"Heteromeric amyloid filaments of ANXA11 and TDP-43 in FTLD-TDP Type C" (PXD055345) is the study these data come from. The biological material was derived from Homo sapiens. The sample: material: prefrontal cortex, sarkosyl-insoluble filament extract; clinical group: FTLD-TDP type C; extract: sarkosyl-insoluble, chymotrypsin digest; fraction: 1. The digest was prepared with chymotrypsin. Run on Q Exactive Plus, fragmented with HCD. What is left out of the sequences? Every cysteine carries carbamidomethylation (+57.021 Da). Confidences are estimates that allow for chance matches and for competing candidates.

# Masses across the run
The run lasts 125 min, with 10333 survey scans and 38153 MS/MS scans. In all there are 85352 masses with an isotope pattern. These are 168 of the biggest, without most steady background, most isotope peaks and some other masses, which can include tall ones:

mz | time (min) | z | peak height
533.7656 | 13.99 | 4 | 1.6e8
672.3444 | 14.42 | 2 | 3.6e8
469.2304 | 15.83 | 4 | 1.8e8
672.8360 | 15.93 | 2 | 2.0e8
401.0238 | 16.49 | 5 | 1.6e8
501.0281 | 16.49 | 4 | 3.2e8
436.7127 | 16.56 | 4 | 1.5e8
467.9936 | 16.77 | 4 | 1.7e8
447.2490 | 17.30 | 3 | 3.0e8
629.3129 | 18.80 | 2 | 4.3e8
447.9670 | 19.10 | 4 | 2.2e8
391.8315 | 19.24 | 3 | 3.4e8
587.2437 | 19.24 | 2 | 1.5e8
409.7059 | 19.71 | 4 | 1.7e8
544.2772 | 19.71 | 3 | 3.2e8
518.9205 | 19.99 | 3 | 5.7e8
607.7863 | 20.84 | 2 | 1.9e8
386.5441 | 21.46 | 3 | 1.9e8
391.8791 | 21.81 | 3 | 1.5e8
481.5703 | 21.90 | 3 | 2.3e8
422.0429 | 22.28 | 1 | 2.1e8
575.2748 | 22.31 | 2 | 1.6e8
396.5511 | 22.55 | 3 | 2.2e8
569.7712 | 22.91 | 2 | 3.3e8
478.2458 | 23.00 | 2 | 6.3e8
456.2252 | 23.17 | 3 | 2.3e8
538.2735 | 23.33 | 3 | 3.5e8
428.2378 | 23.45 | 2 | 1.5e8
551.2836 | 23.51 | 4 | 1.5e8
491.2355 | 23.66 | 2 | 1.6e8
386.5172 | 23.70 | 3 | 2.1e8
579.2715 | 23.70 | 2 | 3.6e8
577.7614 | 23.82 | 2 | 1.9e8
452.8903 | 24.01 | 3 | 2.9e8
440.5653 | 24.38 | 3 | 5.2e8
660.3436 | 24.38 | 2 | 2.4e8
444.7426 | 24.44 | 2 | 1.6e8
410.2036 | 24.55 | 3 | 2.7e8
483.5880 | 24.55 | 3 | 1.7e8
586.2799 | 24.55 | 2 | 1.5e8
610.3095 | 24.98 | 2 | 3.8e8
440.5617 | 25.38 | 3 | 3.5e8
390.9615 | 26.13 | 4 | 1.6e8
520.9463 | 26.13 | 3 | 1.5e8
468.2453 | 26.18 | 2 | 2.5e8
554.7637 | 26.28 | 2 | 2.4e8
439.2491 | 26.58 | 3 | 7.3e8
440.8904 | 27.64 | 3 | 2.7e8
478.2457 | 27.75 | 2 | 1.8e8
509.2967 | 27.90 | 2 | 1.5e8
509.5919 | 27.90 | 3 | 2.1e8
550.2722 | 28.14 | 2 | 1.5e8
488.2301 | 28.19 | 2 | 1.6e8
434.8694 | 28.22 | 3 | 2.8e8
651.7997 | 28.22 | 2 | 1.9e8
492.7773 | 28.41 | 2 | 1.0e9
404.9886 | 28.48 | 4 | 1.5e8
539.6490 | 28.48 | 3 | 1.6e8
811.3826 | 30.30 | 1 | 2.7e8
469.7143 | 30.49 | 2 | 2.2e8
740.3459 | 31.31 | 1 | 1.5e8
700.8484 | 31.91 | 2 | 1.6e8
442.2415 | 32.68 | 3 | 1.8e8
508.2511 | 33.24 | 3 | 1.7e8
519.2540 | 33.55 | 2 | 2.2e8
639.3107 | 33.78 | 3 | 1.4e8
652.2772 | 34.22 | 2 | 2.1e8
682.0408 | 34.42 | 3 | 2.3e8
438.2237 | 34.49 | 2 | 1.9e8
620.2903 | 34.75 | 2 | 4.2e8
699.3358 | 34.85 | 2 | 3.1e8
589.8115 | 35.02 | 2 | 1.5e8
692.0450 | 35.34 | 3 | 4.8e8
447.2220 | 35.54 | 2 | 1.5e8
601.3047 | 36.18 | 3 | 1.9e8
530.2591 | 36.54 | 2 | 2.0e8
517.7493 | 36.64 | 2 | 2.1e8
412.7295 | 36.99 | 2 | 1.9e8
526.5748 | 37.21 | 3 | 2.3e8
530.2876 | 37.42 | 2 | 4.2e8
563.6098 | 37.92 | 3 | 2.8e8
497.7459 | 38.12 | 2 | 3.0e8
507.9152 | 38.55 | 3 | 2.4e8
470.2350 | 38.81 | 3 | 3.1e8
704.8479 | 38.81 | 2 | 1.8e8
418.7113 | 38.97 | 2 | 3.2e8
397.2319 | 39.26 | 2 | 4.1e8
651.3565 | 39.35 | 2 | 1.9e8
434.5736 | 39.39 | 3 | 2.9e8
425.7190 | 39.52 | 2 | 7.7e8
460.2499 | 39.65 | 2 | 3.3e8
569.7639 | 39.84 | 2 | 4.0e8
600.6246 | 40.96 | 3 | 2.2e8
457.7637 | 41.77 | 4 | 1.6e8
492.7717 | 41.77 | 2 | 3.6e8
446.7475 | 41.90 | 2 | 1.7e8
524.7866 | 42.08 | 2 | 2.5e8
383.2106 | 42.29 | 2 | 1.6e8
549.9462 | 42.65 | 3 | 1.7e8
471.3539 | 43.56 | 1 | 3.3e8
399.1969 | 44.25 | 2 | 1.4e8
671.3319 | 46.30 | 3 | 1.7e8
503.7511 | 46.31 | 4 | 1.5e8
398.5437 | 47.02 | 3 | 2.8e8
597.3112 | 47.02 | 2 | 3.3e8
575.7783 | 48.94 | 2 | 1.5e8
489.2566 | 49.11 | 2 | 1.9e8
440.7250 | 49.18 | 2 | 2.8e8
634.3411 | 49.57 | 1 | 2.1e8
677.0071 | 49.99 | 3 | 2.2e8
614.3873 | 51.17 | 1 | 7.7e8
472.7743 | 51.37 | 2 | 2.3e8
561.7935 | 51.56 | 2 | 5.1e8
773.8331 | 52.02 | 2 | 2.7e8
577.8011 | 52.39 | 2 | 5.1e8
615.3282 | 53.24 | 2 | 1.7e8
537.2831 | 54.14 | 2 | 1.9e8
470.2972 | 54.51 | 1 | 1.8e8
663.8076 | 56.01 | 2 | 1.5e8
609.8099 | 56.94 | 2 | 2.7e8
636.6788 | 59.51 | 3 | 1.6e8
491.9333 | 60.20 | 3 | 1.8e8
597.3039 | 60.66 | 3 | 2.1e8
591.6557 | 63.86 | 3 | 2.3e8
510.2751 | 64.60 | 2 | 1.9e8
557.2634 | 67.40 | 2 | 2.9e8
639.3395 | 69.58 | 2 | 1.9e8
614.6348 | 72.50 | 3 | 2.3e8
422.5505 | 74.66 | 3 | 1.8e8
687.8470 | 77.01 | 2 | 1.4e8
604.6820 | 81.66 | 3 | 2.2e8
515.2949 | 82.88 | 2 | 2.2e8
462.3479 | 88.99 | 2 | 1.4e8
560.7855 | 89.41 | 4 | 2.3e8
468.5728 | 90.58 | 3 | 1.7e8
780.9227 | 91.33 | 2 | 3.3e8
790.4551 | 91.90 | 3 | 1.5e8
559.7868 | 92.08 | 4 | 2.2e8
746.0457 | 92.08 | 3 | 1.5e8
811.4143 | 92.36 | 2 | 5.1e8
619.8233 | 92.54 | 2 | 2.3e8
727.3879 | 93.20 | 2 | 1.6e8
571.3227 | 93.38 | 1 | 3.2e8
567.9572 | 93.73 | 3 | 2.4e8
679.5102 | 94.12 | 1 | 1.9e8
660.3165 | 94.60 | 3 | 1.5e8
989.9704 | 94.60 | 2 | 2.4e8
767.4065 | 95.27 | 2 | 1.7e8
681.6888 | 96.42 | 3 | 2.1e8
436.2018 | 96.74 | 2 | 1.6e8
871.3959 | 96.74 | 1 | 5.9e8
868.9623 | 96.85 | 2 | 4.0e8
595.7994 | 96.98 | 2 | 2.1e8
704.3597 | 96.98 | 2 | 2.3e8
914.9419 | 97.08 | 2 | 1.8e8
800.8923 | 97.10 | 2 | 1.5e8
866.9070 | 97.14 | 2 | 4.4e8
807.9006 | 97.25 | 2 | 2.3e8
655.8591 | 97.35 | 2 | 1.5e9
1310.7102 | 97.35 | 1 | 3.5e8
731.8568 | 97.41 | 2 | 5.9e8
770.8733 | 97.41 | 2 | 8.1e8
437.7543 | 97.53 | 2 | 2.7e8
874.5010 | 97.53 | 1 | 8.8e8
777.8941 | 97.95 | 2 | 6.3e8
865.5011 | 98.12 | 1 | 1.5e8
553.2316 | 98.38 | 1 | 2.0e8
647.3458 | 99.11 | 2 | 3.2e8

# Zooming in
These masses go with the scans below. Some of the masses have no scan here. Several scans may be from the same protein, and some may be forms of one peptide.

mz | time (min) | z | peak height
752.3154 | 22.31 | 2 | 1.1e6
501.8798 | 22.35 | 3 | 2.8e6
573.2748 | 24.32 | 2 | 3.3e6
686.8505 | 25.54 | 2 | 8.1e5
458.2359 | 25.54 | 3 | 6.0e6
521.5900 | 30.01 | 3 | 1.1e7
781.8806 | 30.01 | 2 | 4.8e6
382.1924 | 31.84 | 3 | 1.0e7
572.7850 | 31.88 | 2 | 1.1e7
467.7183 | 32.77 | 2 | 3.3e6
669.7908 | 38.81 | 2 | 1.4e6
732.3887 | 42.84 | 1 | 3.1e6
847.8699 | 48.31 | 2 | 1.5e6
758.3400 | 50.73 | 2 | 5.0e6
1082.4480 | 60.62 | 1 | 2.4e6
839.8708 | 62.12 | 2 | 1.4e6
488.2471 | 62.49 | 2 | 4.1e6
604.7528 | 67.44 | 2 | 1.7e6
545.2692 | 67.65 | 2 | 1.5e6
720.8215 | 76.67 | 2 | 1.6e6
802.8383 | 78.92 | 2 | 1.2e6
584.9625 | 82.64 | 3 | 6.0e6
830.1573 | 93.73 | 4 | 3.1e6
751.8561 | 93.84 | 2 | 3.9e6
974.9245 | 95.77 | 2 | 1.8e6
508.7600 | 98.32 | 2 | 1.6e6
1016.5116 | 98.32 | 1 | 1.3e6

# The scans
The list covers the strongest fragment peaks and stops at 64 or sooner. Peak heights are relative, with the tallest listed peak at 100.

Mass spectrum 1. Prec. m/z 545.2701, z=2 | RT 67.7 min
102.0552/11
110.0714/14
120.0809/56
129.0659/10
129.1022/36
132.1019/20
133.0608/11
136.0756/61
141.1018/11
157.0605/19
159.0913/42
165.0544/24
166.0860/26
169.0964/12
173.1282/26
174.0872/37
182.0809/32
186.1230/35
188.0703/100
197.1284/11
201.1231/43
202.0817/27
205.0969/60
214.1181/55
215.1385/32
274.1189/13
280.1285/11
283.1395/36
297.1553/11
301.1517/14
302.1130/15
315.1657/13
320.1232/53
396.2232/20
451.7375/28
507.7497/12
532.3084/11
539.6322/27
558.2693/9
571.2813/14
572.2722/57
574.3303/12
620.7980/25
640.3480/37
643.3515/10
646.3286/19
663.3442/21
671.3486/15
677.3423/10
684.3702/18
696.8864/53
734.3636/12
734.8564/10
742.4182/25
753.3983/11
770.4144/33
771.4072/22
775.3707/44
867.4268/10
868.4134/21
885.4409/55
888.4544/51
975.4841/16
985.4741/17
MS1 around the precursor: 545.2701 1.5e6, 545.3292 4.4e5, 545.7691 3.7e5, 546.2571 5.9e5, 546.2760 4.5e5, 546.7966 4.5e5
Candidate: NSLERAVDW
Certainty: 0.99
Protein: Ubiquitin carboxyl-terminal hydrolase 5 (USP5, P45974)
Peak annotations:
* 102.0552 = imm E
* 159.0913 = imm W
* 174.0872 = a(2)
* 202.0817 = b(2)
* 205.0969 = y(1)
* 297.1553 = b(3)-H2O
* 302.1130 = y(2)-H2O
* 315.1657 = b(3)
* 320.1232 = y(2)
* 643.3515 = a(6)
* 646.3286 = y(5)
* 671.3486 = b(6)
* 742.4182 = a(7)
* 770.4144 = b(7)
* 775.3707 = y(6)
* 867.4268 = b(8)-H2O
* 868.4134 = b(8)-NH3
* 885.4409 = b(8)
* 888.4544 = y(7)
* 975.4841 = y(8)

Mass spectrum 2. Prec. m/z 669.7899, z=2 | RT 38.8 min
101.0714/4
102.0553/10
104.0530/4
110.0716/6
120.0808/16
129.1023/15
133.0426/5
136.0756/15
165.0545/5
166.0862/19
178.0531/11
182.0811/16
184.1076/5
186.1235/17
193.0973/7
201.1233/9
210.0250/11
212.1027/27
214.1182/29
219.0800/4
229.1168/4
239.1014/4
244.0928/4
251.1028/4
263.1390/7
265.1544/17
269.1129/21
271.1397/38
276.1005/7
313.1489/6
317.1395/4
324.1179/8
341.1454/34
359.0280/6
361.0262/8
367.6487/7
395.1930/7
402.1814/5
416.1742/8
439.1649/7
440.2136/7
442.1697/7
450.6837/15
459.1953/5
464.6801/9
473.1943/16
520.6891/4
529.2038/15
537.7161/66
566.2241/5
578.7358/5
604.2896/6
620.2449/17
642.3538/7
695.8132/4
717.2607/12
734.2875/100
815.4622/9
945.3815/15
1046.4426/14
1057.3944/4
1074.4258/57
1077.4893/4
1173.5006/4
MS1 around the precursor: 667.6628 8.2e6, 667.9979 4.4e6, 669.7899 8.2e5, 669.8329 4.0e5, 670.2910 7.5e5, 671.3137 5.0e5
Candidate: CRSSENPNEVF
Certainty: 0.99
Protein: Ubiquitin carboxyl-terminal hydrolase 5 (USP5, P45974)
Peak annotations:
* 102.0553 = imm E
* 120.0808 = imm F
* 133.0426 = a(1)
* 166.0862 = y(1)
* 184.1076 = int NP-CO
* 201.1233 = int EV-CO
* 212.1027 = int NP
* 229.1168 = int EV
* 244.0928 = int EN
* 265.1544 = y(2)
* 317.1395 = b(2)
* 341.1454 = int ENP
* 367.6487 = b(6)(2+)
* 416.1742 = b(7)(2+)
* 440.2136 = int PNEV
* 464.6801 = b(8)-NH3(2+)
* 473.1943 = b(8)(2+)
* 529.2038 = b(9)-NH3(2+)
* 537.7161 = b(9)(2+)
* 578.7358 = b(10)-NH3(2+)
* 620.2449 = b(5)
* 717.2607 = b(6)-NH3
* 734.2875 = b(6)
* 945.3815 = b(8)
* 1057.3944 = b(9)-NH3
* 1074.4258 = b(9)
* 1173.5006 = b(10)

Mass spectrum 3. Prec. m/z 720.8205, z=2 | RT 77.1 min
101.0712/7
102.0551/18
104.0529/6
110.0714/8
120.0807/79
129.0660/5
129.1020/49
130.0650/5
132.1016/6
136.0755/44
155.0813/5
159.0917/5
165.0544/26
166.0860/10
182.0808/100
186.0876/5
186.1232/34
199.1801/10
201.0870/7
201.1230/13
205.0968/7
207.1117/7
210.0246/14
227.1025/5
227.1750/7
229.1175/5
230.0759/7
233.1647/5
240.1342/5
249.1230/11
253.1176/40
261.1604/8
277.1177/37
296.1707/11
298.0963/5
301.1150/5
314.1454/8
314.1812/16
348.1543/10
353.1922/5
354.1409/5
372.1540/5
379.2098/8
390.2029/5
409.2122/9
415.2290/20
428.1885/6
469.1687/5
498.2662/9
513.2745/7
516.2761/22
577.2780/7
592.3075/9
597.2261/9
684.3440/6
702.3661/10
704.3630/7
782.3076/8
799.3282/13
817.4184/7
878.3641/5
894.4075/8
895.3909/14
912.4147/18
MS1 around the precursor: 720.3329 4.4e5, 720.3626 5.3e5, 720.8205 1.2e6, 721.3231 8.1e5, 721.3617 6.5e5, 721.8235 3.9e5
Candidate: GDGAANQGQIFEAY
Certainty: 0.99
Protein: Pyruvate dehydrogenase E1 component subunit alpha, somatic form, mitochondrial (PDHA1, P08559)
Peak annotations:
* 101.0712 = imm Q
* 102.0551 = imm E
* 120.0807 = imm F
* 129.0660 = int GA
* 136.0755 = imm Y
* 182.0808 = y(1)
* 186.0876 = int AN
* 201.0870 = int EA
* 230.0759 = b(3)
* 233.1647 = int IF-CO
* 249.1230 = int FE-CO
* 253.1176 = y(2)
* 261.1604 = int IF
* 277.1177 = int FE
* 301.1150 = b(4)
* 314.1454 = int ANQ
* 348.1543 = int FEA
* 354.1409 = b(5)-H2O
* 372.1540 = b(5)
* 390.2029 = int IFE
* 428.1885 = int NQGQ
* 469.1687 = b(6)-NH3
* 597.2261 = b(7)-NH3
* 782.3076 = b(9)-NH3
* 799.3282 = b(9)
* 894.4075 = b(10)-H2O
* 895.3909 = b(10)-NH3
* 912.4147 = b(10)

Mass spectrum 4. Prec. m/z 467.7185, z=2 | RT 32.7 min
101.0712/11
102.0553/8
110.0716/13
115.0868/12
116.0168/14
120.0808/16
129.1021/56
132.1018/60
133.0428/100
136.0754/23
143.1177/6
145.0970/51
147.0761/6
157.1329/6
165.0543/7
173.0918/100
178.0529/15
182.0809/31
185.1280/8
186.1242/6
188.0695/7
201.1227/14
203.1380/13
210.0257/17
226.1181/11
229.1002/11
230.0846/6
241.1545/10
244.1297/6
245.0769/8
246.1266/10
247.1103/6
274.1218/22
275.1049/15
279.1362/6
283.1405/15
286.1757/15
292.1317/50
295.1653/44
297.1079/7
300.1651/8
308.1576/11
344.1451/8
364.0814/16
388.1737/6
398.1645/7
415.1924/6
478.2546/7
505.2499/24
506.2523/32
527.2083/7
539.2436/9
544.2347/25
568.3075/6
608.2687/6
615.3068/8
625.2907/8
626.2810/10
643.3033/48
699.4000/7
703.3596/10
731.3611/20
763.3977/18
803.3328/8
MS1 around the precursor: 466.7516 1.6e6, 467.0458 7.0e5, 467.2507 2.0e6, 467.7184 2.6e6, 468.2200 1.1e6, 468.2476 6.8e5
Candidate: NGKDEVCL
Certainty: 0.99
Protein: Pyruvate dehydrogenase E1 component subunit alpha, somatic form, mitochondrial (PDHA1, P08559)
Peak annotations:
* 102.0553 = imm E
* 132.1018 = y(1)
* 133.0428 = imm C(cam)
* 274.1218 = y(2)-H2O
* 283.1405 = b(3)-NH3
* 292.1317 = y(2)
* 300.1651 = b(3)
* 344.1451 = int DEV
* 398.1645 = b(4)-NH3
* 415.1924 = b(4)
* 527.2083 = b(5)-NH3
* 544.2347 = b(5)
* 615.3068 = a(6)
* 625.2907 = b(6)-H2O
* 626.2810 = b(6)-NH3
* 643.3033 = b(6)
* 803.3328 = b(7)

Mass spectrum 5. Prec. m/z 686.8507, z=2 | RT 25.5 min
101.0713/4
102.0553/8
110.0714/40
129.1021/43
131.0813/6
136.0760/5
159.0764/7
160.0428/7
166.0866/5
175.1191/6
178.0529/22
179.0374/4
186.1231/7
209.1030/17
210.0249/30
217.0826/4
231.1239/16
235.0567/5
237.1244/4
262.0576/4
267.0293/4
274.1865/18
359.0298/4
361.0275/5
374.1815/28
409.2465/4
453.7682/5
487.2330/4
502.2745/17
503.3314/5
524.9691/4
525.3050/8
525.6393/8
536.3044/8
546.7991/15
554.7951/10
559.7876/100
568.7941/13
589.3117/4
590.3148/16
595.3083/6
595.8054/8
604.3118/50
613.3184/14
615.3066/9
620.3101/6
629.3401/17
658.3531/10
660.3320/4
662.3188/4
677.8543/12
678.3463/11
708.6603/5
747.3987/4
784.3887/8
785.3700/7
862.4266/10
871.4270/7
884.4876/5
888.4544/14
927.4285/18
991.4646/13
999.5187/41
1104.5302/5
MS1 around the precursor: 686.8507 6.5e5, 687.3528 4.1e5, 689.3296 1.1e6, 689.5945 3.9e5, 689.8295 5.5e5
Candidate: DGEVRQVSKHAF
Certainty: 0.99
Protein: Ubiquitin carboxyl-terminal hydrolase 5 (USP5, P45974)
Peak annotations:
* 101.0713 = imm Q
* 102.0553 = imm E
* 110.0714 = imm H
* 166.0866 = y(1)
* 209.1030 = int HA
* 237.1244 = y(2)
* 374.1815 = y(3)
* 502.2745 = y(4)
* 536.3044 = y(9)(2+)
* 559.7876 = b(10)-H2O(2+)
* 568.7941 = b(10)(2+)
* 589.3117 = y(5)
* 595.3083 = b(11)-H2O(2+)
* 595.8054 = b(11)-NH3(2+)
* 604.3118 = b(11)(2+)
* 629.3401 = y(11)(2+)
* 677.8543 = prec-H2O(2+)
* 678.3463 = prec-NH3(2+)
* 784.3887 = b(7)
* 871.4270 = b(8)
* 999.5187 = b(9)

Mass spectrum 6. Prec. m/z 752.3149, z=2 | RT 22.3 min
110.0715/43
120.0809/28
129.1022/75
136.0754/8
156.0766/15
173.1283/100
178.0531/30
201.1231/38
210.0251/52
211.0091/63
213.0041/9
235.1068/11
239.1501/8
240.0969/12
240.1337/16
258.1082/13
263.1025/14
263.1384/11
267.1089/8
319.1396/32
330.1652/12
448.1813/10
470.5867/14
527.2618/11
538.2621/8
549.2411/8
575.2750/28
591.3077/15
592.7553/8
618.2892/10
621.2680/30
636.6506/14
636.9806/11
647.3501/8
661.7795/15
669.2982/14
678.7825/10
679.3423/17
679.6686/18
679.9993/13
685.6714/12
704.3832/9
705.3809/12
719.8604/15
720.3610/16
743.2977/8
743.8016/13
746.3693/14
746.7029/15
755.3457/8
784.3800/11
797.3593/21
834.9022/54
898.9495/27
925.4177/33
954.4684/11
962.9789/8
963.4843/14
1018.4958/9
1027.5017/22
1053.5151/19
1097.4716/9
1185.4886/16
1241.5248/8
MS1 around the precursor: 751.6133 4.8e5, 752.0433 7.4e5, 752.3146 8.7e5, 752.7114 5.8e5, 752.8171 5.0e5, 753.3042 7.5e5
Candidate: FDGSGGNNHAVEHY
Certainty: 0.99
Protein: Ubiquitin carboxyl-terminal hydrolase 5 (USP5, P45974)
Peak annotations:
* 110.0715 = imm H
* 120.0809 = imm F
* 136.0754 = imm Y
* 235.1068 = a(2)
* 263.1025 = b(2)
* 319.1396 = y(2)
* 448.1813 = y(3)
* 549.2411 = y(10)(2+)
* 592.7553 = y(11)(2+)
* 618.2892 = y(5)
* 621.2680 = y(12)(2+)
* 661.7795 = b(13)(2+)
* 678.7825 = y(13)(2+)
* 743.8016 = prec-NH3(2+)
* 755.3457 = y(6)
* 1097.4716 = y(10)
* 1185.4886 = b(12)
* 1241.5248 = y(12)

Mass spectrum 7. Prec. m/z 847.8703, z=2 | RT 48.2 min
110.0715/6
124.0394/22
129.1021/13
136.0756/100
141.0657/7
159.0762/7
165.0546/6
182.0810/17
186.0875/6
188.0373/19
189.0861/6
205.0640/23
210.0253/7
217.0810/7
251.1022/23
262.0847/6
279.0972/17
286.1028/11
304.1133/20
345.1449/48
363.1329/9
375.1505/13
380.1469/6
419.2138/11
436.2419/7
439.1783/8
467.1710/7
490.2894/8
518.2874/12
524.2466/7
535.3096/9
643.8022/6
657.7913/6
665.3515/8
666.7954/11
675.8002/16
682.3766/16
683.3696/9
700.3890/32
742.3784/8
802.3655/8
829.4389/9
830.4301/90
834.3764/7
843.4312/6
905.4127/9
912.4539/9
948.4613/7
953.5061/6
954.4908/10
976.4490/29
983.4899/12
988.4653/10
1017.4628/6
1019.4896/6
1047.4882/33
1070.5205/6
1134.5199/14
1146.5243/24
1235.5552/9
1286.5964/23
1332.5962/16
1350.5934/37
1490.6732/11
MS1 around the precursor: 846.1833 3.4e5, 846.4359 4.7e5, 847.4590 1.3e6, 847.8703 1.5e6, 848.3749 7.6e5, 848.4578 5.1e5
Candidate: GM(+15.99)GTSVERAAASTDYY
Certainty: 0.99
Protein: Pyruvate dehydrogenase E1 component subunit alpha, somatic form, mitochondrial (PDHA1, P08559)
Peak annotations:
* 136.0756 = imm Y
* 141.0657 = b(2)-CH4SO
* 159.0762 = int GT
* 182.0810 = y(1)
* 189.0861 = int TS
* 205.0640 = b(2)
* 217.0810 = int TD
* 251.1022 = int DY-CO
* 262.0847 = b(3)
* 279.0972 = int DY
* 286.1028 = int STD-H2O
* 304.1133 = int STD
* 345.1449 = y(2)
* 363.1329 = b(4)
* 375.1505 = int ASTD
* 380.1469 = int TDY
* 524.2466 = b(11)(2+)
* 675.8002 = b(14)(2+)
* 834.3764 = b(8)
* 905.4127 = b(9)
* 912.4539 = b(10)-CH4SO
* 948.4613 = a(10)
* 976.4490 = b(10)
* 983.4899 = b(11)-CH4SO
* 1017.4628 = y(9)
* 1019.4896 = a(11)
* 1047.4882 = b(11)
* 1070.5205 = b(12)-CH4SO
* 1134.5199 = b(12)
* 1286.5964 = b(14)-CH4SO
* 1332.5962 = y(12)
* 1350.5934 = b(14)
* 1490.6732 = y(14)

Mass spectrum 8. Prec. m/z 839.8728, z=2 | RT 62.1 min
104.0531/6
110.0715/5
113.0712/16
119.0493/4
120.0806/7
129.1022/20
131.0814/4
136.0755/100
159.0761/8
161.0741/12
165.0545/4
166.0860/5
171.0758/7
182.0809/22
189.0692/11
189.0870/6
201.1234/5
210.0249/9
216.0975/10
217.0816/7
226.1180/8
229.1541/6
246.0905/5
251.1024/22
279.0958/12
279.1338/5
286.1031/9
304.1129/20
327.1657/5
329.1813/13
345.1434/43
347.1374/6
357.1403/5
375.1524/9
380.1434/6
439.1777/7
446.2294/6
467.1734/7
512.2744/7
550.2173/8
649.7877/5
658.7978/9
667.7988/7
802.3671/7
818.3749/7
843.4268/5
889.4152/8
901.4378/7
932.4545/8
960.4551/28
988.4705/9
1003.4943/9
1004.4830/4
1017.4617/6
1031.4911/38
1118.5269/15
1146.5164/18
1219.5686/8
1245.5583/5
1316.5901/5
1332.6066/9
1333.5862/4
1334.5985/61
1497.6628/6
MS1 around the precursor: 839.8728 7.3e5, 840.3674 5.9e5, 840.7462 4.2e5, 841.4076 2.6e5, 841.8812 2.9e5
Compared with scan 7, this peptide measures about 16.00 Da lighter. Recurring here: that scan's y(1), y(2), y(9) and y(12). Moved by the same mass: that scan's b(2) to 189.0692, b(3) to 246.0905, b(4) to 347.1374, b(8) to 818.3749, b(9) to 889.4152.
Candidate: GMGTSVERAAASTDYY
Certainty: 0.99
Protein: Pyruvate dehydrogenase E1 component subunit alpha, somatic form, mitochondrial (PDHA1, P08559)
Peak annotations:
* 104.0531 = imm M
* 131.0814 = int GT-CO
* 136.0755 = imm Y
* 159.0761 = int GT
* 161.0741 = a(2)
* 171.0758 = int TS-H2O
* 182.0809 = y(1)
* 189.0692 = b(2)
* 189.0870 = int TS
* 217.0816 = int TD
* 246.0905 = b(3)
* 251.1024 = int DY-CO
* 279.0958 = int DY
* 286.1031 = int STD-H2O
* 304.1129 = int STD
* 345.1434 = y(2)
* 347.1374 = b(4)
* 375.1524 = int ASTD
* 380.1434 = int TDY
* 467.1734 = int STDY
* 658.7978 = b(14)-H2O(2+)
* 667.7988 = b(14)(2+)
* 818.3749 = b(8)
* 889.4152 = b(9)
* 932.4545 = a(10)
* 960.4551 = b(10)
* 1003.4943 = a(11)
* 1017.4617 = y(9)
* 1031.4911 = b(11)
* 1118.5269 = b(12)
* 1219.5686 = b(13)
* 1316.5901 = b(14)-H2O
* 1332.6066 = y(12)
* 1334.5985 = b(14)
* 1497.6628 = b(15)

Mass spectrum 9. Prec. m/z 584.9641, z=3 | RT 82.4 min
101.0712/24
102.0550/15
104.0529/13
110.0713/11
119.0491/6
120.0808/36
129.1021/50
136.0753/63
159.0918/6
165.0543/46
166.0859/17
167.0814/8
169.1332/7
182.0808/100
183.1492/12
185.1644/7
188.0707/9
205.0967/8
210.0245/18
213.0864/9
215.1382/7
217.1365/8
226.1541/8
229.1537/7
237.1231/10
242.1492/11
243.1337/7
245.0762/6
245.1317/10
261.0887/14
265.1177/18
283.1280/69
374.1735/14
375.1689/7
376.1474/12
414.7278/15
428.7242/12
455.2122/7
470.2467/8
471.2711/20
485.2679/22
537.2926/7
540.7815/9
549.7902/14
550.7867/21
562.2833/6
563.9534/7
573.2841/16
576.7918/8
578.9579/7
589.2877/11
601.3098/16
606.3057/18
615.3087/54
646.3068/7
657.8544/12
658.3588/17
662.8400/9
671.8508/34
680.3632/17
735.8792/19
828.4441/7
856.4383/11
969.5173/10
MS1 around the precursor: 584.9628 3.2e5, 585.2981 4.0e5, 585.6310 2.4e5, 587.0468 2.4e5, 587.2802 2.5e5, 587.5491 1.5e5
Candidate: CRSGKGPILMELQTY
Certainty: 0.99
Protein: Pyruvate dehydrogenase E1 component subunit alpha, somatic form, mitochondrial (PDHA1, P08559) (or a close relative)
Peak annotations:
* 101.0712 = imm Q
* 102.0550 = imm E
* 104.0529 = imm M
* 136.0753 = imm Y
* 182.0808 = y(1)
* 215.1382 = int EL-CO
* 217.1365 = int LM-CO
* 242.1492 = int LQ
* 243.1337 = int EL
* 245.1317 = int LM
* 261.0887 = int ME
* 265.1177 = y(2)-H2O
* 283.1280 = y(2)
* 374.1735 = int LME
* 428.7242 = b(8)(2+)
* 485.2679 = b(9)(2+)
* 550.7867 = b(10)(2+)
* 578.9579 = prec-H2O(3+)
* 589.2877 = b(5)
* 606.3057 = b(11)-H2O(2+)
* 615.3087 = b(11)(2+)
* 646.3068 = b(6)
* 662.8400 = b(12)-H2O(2+)
* 671.8508 = b(12)(2+)
* 735.8792 = b(13)(2+)
* 828.4441 = a(8)
* 856.4383 = b(8)

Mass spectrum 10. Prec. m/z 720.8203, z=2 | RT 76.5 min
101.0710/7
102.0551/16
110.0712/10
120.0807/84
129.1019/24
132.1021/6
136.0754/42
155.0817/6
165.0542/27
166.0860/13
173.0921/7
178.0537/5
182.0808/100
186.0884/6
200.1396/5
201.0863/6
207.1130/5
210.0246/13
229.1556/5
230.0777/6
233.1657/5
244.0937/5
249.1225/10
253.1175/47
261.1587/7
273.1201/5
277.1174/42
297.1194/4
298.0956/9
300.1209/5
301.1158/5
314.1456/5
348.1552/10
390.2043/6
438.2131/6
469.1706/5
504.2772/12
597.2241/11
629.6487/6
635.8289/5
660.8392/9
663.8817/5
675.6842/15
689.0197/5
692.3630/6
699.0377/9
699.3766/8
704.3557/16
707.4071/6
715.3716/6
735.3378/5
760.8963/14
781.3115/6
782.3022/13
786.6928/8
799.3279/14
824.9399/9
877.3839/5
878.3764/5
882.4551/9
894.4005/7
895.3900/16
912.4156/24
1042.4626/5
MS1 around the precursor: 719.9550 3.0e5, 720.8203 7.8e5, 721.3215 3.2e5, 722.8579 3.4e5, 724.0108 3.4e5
The same precursor as scan 3. Shared peaks include that scan's b(3), b(4), b(9), b(10), y(1) and y(2).
Candidate: GDGAANQGQIFEAY
Certainty: 0.90
Protein: Pyruvate dehydrogenase E1 component subunit alpha, somatic form, mitochondrial (PDHA1, P08559)
Peak annotations:
* 101.0710 = imm Q
* 102.0551 = imm E
* 120.0807 = imm F
* 136.0754 = imm Y
* 173.0921 = int EA-CO
* 182.0808 = y(1)
* 186.0884 = int AN
* 201.0863 = int EA
* 230.0777 = b(3)
* 233.1657 = int IF-CO
* 244.0937 = int DGA
* 249.1225 = int FE-CO
* 253.1175 = y(2)
* 261.1587 = int IF
* 273.1201 = a(4)
* 277.1174 = int FE
* 301.1158 = b(4)
* 314.1456 = int ANQ
* 348.1552 = int FEA
* 390.2043 = int IFE
* 469.1706 = b(6)-NH3
* 597.2241 = b(7)-NH3
* 781.3115 = b(9)-H2O
* 782.3022 = b(9)-NH3
* 799.3279 = b(9)
* 894.4005 = b(10)-H2O
* 895.3900 = b(10)-NH3
* 912.4156 = b(10)
* 1042.4626 = b(11)-NH3

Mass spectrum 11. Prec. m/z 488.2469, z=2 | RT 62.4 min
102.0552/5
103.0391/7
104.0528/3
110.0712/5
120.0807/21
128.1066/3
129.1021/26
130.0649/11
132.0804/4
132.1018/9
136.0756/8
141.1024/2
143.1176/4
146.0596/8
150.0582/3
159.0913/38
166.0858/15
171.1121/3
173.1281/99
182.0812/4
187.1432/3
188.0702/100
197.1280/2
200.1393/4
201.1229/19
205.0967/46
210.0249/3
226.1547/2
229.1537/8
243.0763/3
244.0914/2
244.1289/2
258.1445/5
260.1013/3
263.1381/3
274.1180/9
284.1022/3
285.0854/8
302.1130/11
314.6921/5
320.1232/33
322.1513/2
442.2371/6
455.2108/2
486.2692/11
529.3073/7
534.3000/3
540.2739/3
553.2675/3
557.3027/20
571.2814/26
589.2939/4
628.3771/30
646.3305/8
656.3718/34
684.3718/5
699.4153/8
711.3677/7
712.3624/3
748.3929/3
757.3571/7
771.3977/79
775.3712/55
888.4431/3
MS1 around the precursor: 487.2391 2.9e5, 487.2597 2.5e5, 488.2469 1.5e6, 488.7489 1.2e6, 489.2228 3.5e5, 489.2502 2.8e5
Compared with scan 1, the neutral mass is about 114.05 Da lighter. Recurring here: that scan's y(1), y(2), y(5) and y(6). Moved by the same mass: scan 1's b(3) to 201.1229 (b(2) here), b(6) to 557.3027 (b(5) here), b(7) to 656.3718 (b(6) here), b(8) to 771.3977 (b(7) here).
Candidate: SLERAVDW
Certainty: 0.99
Protein: Ubiquitin carboxyl-terminal hydrolase 5 (USP5, P45974)
Peak annotations:
* 102.0552 = imm E
* 143.1176 = int AV-CO
* 159.0913 = imm W
* 171.1121 = int AV
* 173.1281 = a(2)
* 201.1229 = b(2)
* 205.0967 = y(1)
* 302.1130 = y(2)-H2O
* 320.1232 = y(2)
* 442.2371 = int RAVD
* 486.2692 = b(4)
* 529.3073 = a(5)
* 540.2739 = b(5)-NH3
* 557.3027 = b(5)
* 628.3771 = a(6)
* 646.3305 = y(5)
* 656.3718 = b(6)
* 757.3571 = y(6)-H2O
* 771.3977 = b(7)
* 775.3712 = y(6)

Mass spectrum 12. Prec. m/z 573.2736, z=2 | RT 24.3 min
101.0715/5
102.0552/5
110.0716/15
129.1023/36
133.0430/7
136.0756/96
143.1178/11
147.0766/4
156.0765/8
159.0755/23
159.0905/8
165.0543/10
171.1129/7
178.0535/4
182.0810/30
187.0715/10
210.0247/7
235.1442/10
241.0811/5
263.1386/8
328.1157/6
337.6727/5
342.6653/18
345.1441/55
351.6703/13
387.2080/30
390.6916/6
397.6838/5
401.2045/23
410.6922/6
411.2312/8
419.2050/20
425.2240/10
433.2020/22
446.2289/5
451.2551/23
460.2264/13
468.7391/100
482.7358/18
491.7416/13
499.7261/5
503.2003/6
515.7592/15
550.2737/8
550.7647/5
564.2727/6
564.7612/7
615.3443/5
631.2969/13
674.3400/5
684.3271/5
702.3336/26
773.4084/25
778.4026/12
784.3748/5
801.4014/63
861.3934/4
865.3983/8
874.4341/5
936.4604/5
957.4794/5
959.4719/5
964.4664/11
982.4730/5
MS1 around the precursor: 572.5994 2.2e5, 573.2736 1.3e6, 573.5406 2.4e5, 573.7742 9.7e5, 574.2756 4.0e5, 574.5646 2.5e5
Candidate: DACRKAVYY
Certainty: 0.99
Protein: Ubiquitin carboxyl-terminal hydrolase 5 (USP5, P45974)
Peak annotations:
* 133.0430 = imm C(cam)
* 136.0756 = imm Y
* 143.1178 = int AV-CO
* 159.0755 = a(2)
* 171.1129 = int AV
* 182.0810 = y(1)
* 187.0715 = b(2)
* 235.1442 = int VY-CO
* 263.1386 = int VY
* 342.6653 = b(6)-H2O(2+)
* 345.1441 = y(2)
* 351.6703 = b(6)(2+)
* 401.2045 = b(7)(2+)
* 482.7358 = b(8)(2+)
* 503.2003 = b(4)
* 515.7592 = y(8)(2+)
* 564.2727 = prec-H2O(2+)
* 564.7612 = prec-NH3(2+)
* 631.2969 = b(5)
* 674.3400 = a(6)
* 684.3271 = b(6)-H2O
* 702.3336 = b(6)
* 773.4084 = a(7)
* 784.3748 = b(7)-NH3
* 801.4014 = b(7)
* 959.4719 = y(7)
* 964.4664 = b(8)

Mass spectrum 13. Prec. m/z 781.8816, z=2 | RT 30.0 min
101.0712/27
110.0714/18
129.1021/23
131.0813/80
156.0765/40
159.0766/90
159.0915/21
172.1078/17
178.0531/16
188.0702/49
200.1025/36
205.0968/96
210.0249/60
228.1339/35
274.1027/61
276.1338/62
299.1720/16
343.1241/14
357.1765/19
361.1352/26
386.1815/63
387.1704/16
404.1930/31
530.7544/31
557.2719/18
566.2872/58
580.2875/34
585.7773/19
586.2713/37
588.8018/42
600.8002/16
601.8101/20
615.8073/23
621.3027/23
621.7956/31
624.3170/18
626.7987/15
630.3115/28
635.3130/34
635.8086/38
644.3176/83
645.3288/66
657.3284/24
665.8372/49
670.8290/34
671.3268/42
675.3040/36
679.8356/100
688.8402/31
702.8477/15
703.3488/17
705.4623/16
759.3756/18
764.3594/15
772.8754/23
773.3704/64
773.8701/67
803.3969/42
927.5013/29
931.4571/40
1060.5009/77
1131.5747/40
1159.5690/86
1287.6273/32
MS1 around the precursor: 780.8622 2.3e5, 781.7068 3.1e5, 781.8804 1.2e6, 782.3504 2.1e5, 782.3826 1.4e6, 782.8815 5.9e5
Candidate: SADSASRKQEVQAW
Certainty: 0.99
Protein: Ubiquitin carboxyl-terminal hydrolase 5 (USP5, P45974)
Peak annotations:
* 101.0712 = imm Q
* 131.0813 = a(2)
* 159.0766 = b(2)
* 159.0915 = imm W
* 172.1078 = int QA-CO
* 200.1025 = int QA
* 205.0968 = y(1)
* 228.1339 = int VQ
* 274.1027 = b(3)
* 276.1338 = y(2)
* 299.1720 = int VQA
* 343.1241 = b(4)-H2O
* 357.1765 = int QEV
* 361.1352 = b(4)
* 386.1815 = y(3)-H2O
* 404.1930 = y(3)
* 530.7544 = b(10)(2+)
* 580.2875 = b(11)(2+)
* 635.3130 = b(12)-H2O(2+)
* 635.8086 = b(12)-NH3(2+)
* 644.3176 = b(12)(2+)
* 645.3288 = y(11)(2+)
* 670.8290 = b(13)-H2O(2+)
* 671.3268 = b(13)-NH3(2+)
* 675.3040 = b(7)
* 679.8356 = b(13)(2+)
* 702.8477 = y(12)(2+)
* 703.3488 = y(12)(2+) isotope
* 772.8754 = prec-H2O(2+)
* 773.3704 = prec-NH3(2+)
* 773.8701 = prec-NH3(2+) isotope
* 803.3969 = b(8)
* 931.4571 = b(9)
* 1060.5009 = b(10)
* 1131.5747 = a(11)
* 1159.5690 = b(11)
* 1287.6273 = b(12)

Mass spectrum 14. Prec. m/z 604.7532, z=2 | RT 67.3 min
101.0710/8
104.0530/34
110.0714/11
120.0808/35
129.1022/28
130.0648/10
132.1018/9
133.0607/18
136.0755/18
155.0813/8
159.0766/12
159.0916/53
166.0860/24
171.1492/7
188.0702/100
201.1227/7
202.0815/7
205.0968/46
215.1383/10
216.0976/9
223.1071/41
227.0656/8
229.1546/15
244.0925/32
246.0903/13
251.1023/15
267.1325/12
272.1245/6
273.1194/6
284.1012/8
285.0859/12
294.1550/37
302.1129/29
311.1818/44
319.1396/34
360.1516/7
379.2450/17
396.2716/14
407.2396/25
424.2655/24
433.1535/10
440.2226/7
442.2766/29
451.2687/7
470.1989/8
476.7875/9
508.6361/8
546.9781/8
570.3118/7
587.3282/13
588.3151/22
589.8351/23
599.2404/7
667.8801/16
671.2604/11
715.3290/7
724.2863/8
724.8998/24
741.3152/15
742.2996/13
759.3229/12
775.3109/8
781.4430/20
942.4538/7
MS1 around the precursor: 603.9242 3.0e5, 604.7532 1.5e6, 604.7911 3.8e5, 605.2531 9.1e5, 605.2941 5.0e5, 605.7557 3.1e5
Candidate: TGNSGAEAAMNW
Certainty: 0.99
Protein: Ubiquitin carboxyl-terminal hydrolase 5 (USP5, P45974)
Peak annotations:
* 104.0530 = imm M
* 159.0766 = b(2)
* 159.0916 = imm W
* 205.0968 = y(1)
* 216.0976 = int SGA
* 272.1245 = int AEA
* 273.1194 = b(3)
* 302.1129 = y(2)-NH3
* 319.1396 = y(2)
* 360.1516 = b(4)
* 433.1535 = y(3)-NH3
* 470.1989 = b(6)-H2O
* 599.2404 = b(7)-H2O
* 671.2604 = b(8)-NH3
* 741.3152 = b(9)-H2O
* 742.2996 = b(9)-NH3
* 759.3229 = b(9)
* 775.3109 = y(7)-NH3

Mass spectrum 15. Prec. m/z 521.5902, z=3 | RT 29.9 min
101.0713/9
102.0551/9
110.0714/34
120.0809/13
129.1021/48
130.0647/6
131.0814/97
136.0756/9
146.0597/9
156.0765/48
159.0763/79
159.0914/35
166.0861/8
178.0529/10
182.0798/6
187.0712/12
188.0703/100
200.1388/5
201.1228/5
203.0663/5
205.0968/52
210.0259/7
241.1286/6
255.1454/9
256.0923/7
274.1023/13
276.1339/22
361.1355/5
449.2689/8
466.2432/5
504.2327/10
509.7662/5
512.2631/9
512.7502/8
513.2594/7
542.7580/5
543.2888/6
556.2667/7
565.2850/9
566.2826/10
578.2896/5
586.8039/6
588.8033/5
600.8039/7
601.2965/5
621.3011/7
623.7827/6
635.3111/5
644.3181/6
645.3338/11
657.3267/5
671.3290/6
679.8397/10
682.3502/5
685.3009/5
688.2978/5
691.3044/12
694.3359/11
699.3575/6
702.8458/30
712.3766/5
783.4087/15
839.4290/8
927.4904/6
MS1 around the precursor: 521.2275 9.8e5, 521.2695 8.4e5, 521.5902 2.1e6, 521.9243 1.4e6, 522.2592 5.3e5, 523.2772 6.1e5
Same neutral mass as scan 13, in a different charge state and at about the same time. The peaks in common include that scan's b(3), b(4), b(12)(2+), b(13)(2+), y(1), y(2), y(11)(2+) and y(12)(2+).
Candidate: SADSASRKQEVQAW
Certainty: 0.90
Protein: Ubiquitin carboxyl-terminal hydrolase 5 (USP5, P45974)
Peak annotations:
* 101.0713 = imm Q
* 102.0551 = imm E
* 131.0814 = a(2)
* 159.0763 = b(2)
* 159.0914 = imm W
* 187.0712 = int AD
* 203.0663 = int DS
* 205.0968 = y(1)
* 256.0923 = b(3)-H2O
* 274.1023 = b(3)
* 276.1339 = y(2)
* 361.1355 = b(4)
* 635.3111 = b(12)-H2O(2+)
* 644.3181 = b(12)(2+)
* 645.3338 = y(11)(2+)
* 671.3290 = b(13)-NH3(2+)
* 679.8397 = b(13)(2+)
* 694.3359 = y(12)-NH3(2+)
* 702.8458 = y(12)(2+)

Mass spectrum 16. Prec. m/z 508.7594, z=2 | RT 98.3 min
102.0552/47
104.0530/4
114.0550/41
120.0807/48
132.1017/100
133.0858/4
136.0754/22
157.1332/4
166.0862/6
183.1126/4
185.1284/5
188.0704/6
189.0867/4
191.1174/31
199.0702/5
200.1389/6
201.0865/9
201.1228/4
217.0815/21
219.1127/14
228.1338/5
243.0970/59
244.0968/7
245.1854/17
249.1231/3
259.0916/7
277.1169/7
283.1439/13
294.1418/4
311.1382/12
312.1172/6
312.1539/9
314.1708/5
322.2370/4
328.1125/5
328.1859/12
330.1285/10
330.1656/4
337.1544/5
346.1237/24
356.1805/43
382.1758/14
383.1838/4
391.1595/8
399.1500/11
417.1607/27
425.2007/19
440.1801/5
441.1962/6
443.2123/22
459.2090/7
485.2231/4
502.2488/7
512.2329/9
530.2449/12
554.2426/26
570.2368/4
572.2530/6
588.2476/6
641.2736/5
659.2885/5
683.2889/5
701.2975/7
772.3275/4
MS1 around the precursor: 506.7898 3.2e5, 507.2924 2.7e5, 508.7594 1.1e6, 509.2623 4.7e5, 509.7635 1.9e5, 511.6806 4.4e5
Candidate: (+42.01)-AELSEEALL
Certainty: 0.99
Protein: Ubiquitin carboxyl-terminal hydrolase 5 (USP5, P45974)
Peak annotations:
* 102.0552 = imm E
* 114.0550 = b(1)
* 132.1017 = y(1)
* 157.1332 = int AL-CO
* 183.1126 = int LS-H2O
* 185.1284 = int AL
* 189.0867 = int SE-CO
* 199.0702 = int SE-H2O
* 201.0865 = int EA
* 201.1228 = int LS
* 217.0815 = int SE
* 243.0970 = b(2)
* 245.1854 = y(2)
* 259.0916 = int EE
* 312.1172 = int EEA-H2O
* 312.1539 = int ELS-H2O
* 314.1708 = int EAL
* 328.1125 = int SEE-H2O
* 328.1859 = a(3)
* 330.1285 = int EEA
* 330.1656 = int ELS
* 346.1237 = int SEE
* 356.1805 = b(3)
* 417.1607 = int SEEA
* 425.2007 = b(4)-H2O
* 443.2123 = b(4)
* 459.2090 = int ELSE
* 554.2426 = b(5)-H2O
* 572.2530 = b(5)
* 683.2889 = b(6)-H2O
* 701.2975 = b(6)
* 772.3275 = b(7)

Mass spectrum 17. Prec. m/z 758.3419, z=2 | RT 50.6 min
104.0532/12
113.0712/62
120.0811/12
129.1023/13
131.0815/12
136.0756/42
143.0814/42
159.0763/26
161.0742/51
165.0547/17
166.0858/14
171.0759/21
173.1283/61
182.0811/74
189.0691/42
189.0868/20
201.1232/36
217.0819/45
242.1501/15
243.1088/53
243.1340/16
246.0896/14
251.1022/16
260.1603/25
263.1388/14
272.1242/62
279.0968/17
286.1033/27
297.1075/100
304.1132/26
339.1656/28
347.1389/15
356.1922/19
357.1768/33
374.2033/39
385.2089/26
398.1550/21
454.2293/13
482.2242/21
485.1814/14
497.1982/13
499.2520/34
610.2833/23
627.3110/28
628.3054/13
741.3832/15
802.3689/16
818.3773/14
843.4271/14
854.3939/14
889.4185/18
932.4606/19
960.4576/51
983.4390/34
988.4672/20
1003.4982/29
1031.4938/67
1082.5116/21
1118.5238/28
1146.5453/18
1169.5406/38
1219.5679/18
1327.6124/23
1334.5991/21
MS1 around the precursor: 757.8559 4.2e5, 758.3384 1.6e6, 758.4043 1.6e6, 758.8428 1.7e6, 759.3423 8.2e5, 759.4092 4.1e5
Compared with scan 8, this peptide measures about 163.06 Da lighter. The peaks in common include that scan's b(8), b(9), b(10), b(11), b(12), b(13), b(14) and y(1). Moved by the same mass: that scan's y(9) to 854.3939 (y(8) here), y(12) to 1169.5406 (y(11) here).
Candidate: GMGTSVERAAASTDY
Certainty: 0.99
Protein: Pyruvate dehydrogenase E1 component subunit alpha, somatic form, mitochondrial (PDHA1, P08559)
Peak annotations:
* 104.0532 = imm M
* 131.0815 = int GT-CO
* 136.0756 = imm Y
* 143.0814 = int AA
* 159.0763 = int GT
* 161.0742 = a(2)
* 171.0759 = int TS-H2O
* 182.0811 = y(1)
* 189.0691 = b(2)
* 189.0868 = int TS
* 217.0819 = int TD
* 246.0896 = b(3)
* 279.0968 = y(2)-H2O
* 286.1033 = int STD-H2O
* 297.1075 = y(2)
* 304.1132 = int STD
* 347.1389 = b(4)
* 398.1550 = y(3)
* 485.1814 = y(4)
* 610.2833 = b(13)(2+)
* 818.3773 = b(8)
* 854.3939 = y(8)
* 889.4185 = b(9)
* 932.4606 = a(10)
* 960.4576 = b(10)
* 983.4390 = y(9)
* 1003.4982 = a(11)
* 1031.4938 = b(11)
* 1082.5116 = y(10)
* 1118.5238 = b(12)
* 1169.5406 = y(11)
* 1219.5679 = b(13)
* 1327.6124 = y(13)
* 1334.5991 = b(14)

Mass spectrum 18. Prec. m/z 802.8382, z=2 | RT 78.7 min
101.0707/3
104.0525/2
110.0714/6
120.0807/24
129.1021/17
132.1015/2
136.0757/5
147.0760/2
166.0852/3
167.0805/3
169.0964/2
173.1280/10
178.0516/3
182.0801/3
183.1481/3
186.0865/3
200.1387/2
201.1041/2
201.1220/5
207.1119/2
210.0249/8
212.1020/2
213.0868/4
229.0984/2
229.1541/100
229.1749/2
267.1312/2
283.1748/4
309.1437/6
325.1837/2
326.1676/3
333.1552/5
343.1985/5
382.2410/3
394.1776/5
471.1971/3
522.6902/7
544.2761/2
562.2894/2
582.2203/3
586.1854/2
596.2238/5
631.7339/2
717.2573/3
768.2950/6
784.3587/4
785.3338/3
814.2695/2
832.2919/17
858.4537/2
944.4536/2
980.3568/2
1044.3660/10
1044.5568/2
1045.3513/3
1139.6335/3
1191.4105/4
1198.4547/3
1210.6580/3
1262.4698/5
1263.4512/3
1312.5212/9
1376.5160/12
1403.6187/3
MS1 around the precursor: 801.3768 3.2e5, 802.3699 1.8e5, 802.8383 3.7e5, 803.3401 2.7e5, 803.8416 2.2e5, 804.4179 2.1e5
Candidate: VM(+15.99)SHMDDPDFANPL
Certainty: 0.90
Alternatives: VMSHM(+15.99)DDPDFANPL [0.10]
The doubt is over which residue is modified.
Protein: Ubiquitin carboxyl-terminal hydrolase 5 (USP5, P45974)
Peak annotations for the leading candidate:
* 104.0525 = imm M
* 110.0714 = imm H
* 120.0807 = imm F
* 132.1015 = y(1)
* 186.0865 = int AN
* 212.1020 = int NP
* 213.0868 = int DP
* 229.0984 = b(2)-H2O
* 229.1541 = y(2)
* 325.1837 = y(3)-H2O
* 326.1676 = y(3)-NH3
* 333.1552 = int FAN
* 343.1985 = y(3)
* 471.1971 = b(4)
* 522.6902 = b(9)(2+)
* 544.2761 = y(5)-NH3
* 596.2238 = b(10)(2+)
* 631.7339 = b(11)(2+)
* 717.2573 = b(6)
* 768.2950 = b(7)-CH4SO
* 814.2695 = b(7)-H2O
* 832.2919 = b(7)
* 1044.3660 = b(9)
* 1262.4698 = b(11)
* 1312.5212 = b(12)-CH4SO
* 1376.5160 = b(12)

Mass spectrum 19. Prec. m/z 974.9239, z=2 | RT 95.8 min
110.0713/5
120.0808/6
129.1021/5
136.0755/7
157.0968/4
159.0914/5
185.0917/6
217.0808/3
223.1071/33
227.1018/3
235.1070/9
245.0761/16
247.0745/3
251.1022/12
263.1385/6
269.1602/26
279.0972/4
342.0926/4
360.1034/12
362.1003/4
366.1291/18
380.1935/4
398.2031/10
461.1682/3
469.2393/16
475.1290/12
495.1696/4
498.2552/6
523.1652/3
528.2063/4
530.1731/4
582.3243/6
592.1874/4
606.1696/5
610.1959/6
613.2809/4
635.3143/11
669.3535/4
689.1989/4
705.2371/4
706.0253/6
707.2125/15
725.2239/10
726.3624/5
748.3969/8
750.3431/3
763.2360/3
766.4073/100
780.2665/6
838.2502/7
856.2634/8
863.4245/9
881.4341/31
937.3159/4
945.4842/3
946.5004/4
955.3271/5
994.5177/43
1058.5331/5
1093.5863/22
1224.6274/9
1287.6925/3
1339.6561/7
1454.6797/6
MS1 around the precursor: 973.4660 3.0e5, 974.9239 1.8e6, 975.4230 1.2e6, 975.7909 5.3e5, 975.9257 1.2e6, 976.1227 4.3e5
Candidate: SYDEDDMVLDPSLAEHL
Certainty: 0.99
Protein: Ubiquitin carboxyl-terminal hydrolase 5 (USP5, P45974)
Peak annotations:
* 110.0713 = imm H
* 136.0755 = imm Y
* 157.0968 = int PS-CO
* 185.0917 = int PS
* 217.0808 = int DE-CO
* 223.1071 = a(2)
* 245.0761 = int DE
* 247.0745 = int DM
* 251.1022 = b(2)
* 269.1602 = y(2)
* 279.0972 = int YD
* 342.0926 = int DED-H2O
* 360.1034 = int DED
* 362.1003 = int DDM
* 366.1291 = b(3)
* 380.1935 = y(3)-H2O
* 398.2031 = y(3)
* 461.1682 = int DDMV
* 469.2393 = y(4)
* 475.1290 = int DEDD
* 495.1696 = b(4)
* 498.2552 = int PSLAE
* 523.1652 = int YDED
* 582.3243 = y(5)
* 592.1874 = b(5)-H2O
* 610.1959 = b(5)
* 635.3143 = int PSLAEH
* 669.3535 = y(6)
* 707.2125 = b(6)-H2O
* 725.2239 = b(6)
* 748.3969 = y(7)-H2O
* 766.4073 = y(7)
* 838.2502 = b(7)-H2O
* 856.2634 = b(7)
* 863.4245 = y(8)-H2O
* 881.4341 = y(8)
* 937.3159 = b(8)-H2O
* 955.3271 = b(8)
* 994.5177 = y(9)
* 1093.5863 = y(10)
* 1224.6274 = y(11)
* 1339.6561 = y(12)
* 1454.6797 = y(13)

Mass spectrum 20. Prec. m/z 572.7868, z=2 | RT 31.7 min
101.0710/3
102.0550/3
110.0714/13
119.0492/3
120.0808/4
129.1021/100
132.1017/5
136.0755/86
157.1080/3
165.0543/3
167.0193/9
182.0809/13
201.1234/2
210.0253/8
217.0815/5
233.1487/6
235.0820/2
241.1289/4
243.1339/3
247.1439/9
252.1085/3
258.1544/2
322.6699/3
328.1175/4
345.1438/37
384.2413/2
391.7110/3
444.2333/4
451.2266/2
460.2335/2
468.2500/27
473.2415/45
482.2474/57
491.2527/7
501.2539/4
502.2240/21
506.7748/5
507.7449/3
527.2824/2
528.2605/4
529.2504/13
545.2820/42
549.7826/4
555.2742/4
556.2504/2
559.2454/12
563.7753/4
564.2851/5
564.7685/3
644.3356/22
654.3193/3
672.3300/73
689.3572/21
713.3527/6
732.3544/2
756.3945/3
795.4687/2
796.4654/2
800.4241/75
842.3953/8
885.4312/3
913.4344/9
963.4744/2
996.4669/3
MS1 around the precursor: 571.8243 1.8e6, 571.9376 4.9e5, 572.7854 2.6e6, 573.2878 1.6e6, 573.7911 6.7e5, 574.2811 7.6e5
Candidate: TREDGLKYY
Certainty: 0.99
Protein: Pyruvate dehydrogenase E1 component subunit alpha, somatic form, mitochondrial (PDHA1, P08559)
Peak annotations:
* 102.0550 = imm E
* 136.0755 = imm Y
* 182.0809 = y(1)
* 241.1289 = b(2)-NH3
* 258.1544 = b(2)
* 345.1438 = y(2)
* 391.7110 = b(7)-H2O(2+)
* 473.2415 = y(3)
* 482.2474 = b(8)(2+)
* 502.2240 = b(4)
* 559.2454 = b(5)
* 563.7753 = prec-H2O(2+)
* 644.3356 = a(6)
* 654.3193 = b(6)-H2O
* 672.3300 = b(6)
* 800.4241 = b(7)

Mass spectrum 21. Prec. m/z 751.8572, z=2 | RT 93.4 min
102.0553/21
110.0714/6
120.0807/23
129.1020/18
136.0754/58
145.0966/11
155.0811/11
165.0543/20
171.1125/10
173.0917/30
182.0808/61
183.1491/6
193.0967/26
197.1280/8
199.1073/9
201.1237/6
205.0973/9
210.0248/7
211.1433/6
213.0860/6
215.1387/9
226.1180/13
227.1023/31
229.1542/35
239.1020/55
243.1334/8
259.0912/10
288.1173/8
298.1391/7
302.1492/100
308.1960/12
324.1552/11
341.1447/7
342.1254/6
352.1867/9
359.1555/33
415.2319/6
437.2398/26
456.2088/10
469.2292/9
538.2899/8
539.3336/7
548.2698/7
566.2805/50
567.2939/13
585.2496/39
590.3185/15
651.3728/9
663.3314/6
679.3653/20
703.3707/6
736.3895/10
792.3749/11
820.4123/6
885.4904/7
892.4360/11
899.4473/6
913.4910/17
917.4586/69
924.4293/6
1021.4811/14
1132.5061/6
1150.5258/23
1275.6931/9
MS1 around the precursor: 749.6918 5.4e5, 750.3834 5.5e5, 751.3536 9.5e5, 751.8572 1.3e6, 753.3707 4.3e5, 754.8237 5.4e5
Candidate: ATADPEPPLEELGY with an M+1 precursor
Certainty: 0.99
Protein: Pyruvate dehydrogenase E1 component subunit alpha, somatic form, mitochondrial (PDHA1, P08559)
Peak annotations:
* 102.0553 = imm E
* 136.0754 = imm Y
* 145.0966 = a(2)
* 155.0811 = b(2)-H2O
* 171.1125 = int LG
* 173.0917 = b(2)
* 182.0808 = y(1)
* 183.1491 = int PL-CO
* 199.1073 = int PE-CO
* 211.1433 = int PL
* 213.0860 = int DP
* 215.1387 = int LE-CO
* 226.1180 = b(3)-H2O
* 227.1023 = int PE
* 239.1020 = y(2)
* 243.1334 = int LE
* 259.0912 = int EE
* 288.1173 = int TAD
* 308.1960 = int PPL
* 324.1552 = int PEP
* 341.1447 = b(4)-H2O
* 352.1867 = y(3)
* 359.1555 = b(4)
* 437.2398 = int EPPL
* 456.2088 = b(5)
* 469.2292 = int PLEE
* 566.2805 = int PPLEE
* 585.2496 = b(6)
* 663.3314 = int PEPPLE
* 679.3653 = int PPLEEL
* 820.4123 = y(7)
* 892.4360 = b(9)
* 899.4473 = y(8)-H2O
* 917.4586 = y(8)
* 1021.4811 = b(10)
* 1132.5061 = b(11)-H2O
* 1150.5258 = b(11)

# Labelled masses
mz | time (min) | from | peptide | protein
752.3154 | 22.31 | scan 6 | FDGSGGNNHAVEHY | USP5
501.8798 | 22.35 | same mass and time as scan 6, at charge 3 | FDGSGGNNHAVEHY | USP5
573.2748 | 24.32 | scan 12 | DACRKAVYY | USP5
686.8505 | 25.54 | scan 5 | DGEVRQVSKHAF | USP5
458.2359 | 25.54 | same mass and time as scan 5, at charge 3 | DGEVRQVSKHAF | USP5
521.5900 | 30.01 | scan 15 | SADSASRKQEVQAW | USP5
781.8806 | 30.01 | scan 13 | SADSASRKQEVQAW | USP5
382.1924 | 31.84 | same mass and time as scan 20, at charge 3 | TREDGLKYY | PDHA1
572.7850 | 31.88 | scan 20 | TREDGLKYY | PDHA1
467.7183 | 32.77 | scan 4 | NGKDEVCL | PDHA1
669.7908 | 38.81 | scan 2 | CRSSENPNEVF | USP5
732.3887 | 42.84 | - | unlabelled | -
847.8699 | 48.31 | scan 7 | GM(+15.99)GTSVERAAASTDYY | PDHA1
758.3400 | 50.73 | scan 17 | GMGTSVERAAASTDY | PDHA1
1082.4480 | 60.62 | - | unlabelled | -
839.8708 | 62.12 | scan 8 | GMGTSVERAAASTDYY | PDHA1
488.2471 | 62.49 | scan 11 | SLERAVDW | USP5
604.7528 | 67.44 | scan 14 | TGNSGAEAAMNW | USP5
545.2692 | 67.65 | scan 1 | NSLERAVDW | USP5
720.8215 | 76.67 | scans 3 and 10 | GDGAANQGQIFEAY | PDHA1
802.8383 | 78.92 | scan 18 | VM(+15.99)SHMDDPDFANPL (site uncertain) | USP5
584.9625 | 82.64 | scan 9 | CRSGKGPILMELQTY | PDHA1 (or a close relative)
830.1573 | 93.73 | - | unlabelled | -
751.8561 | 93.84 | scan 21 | ATADPEPPLEELGY with an M+1 precursor | PDHA1
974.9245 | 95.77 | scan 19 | SYDEDDMVLDPSLAEHL | USP5
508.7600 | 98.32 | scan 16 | (+42.01)-AELSEEALL | USP5
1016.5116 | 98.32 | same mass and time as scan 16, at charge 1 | (+42.01)-AELSEEALL | USP5

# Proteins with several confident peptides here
- Scans 1, 2, 5, 6, 11, 12, 13, 14, 15, 16, 18 and 19: 11 peptides of Ubiquitin carboxyl-terminal hydrolase 5 (USP5, P45974). These scans cover residues 2-10, 156-181, 224-237, 260-276, 451-461, 671-705 and 750-758 of its 858 residues.
- Scans 3, 4, 7, 8, 9, 10, 17, 20 and 21: 7 peptides of Pyruvate dehydrogenase E1 component subunit alpha, somatic form, mitochondrial (PDHA1, P08559). These scans cover residues 57-65, 184-191, 195-208, 228-243, 273-287 and 353-366 of its 390 residues. 1 of the peptides could also come from a close relative.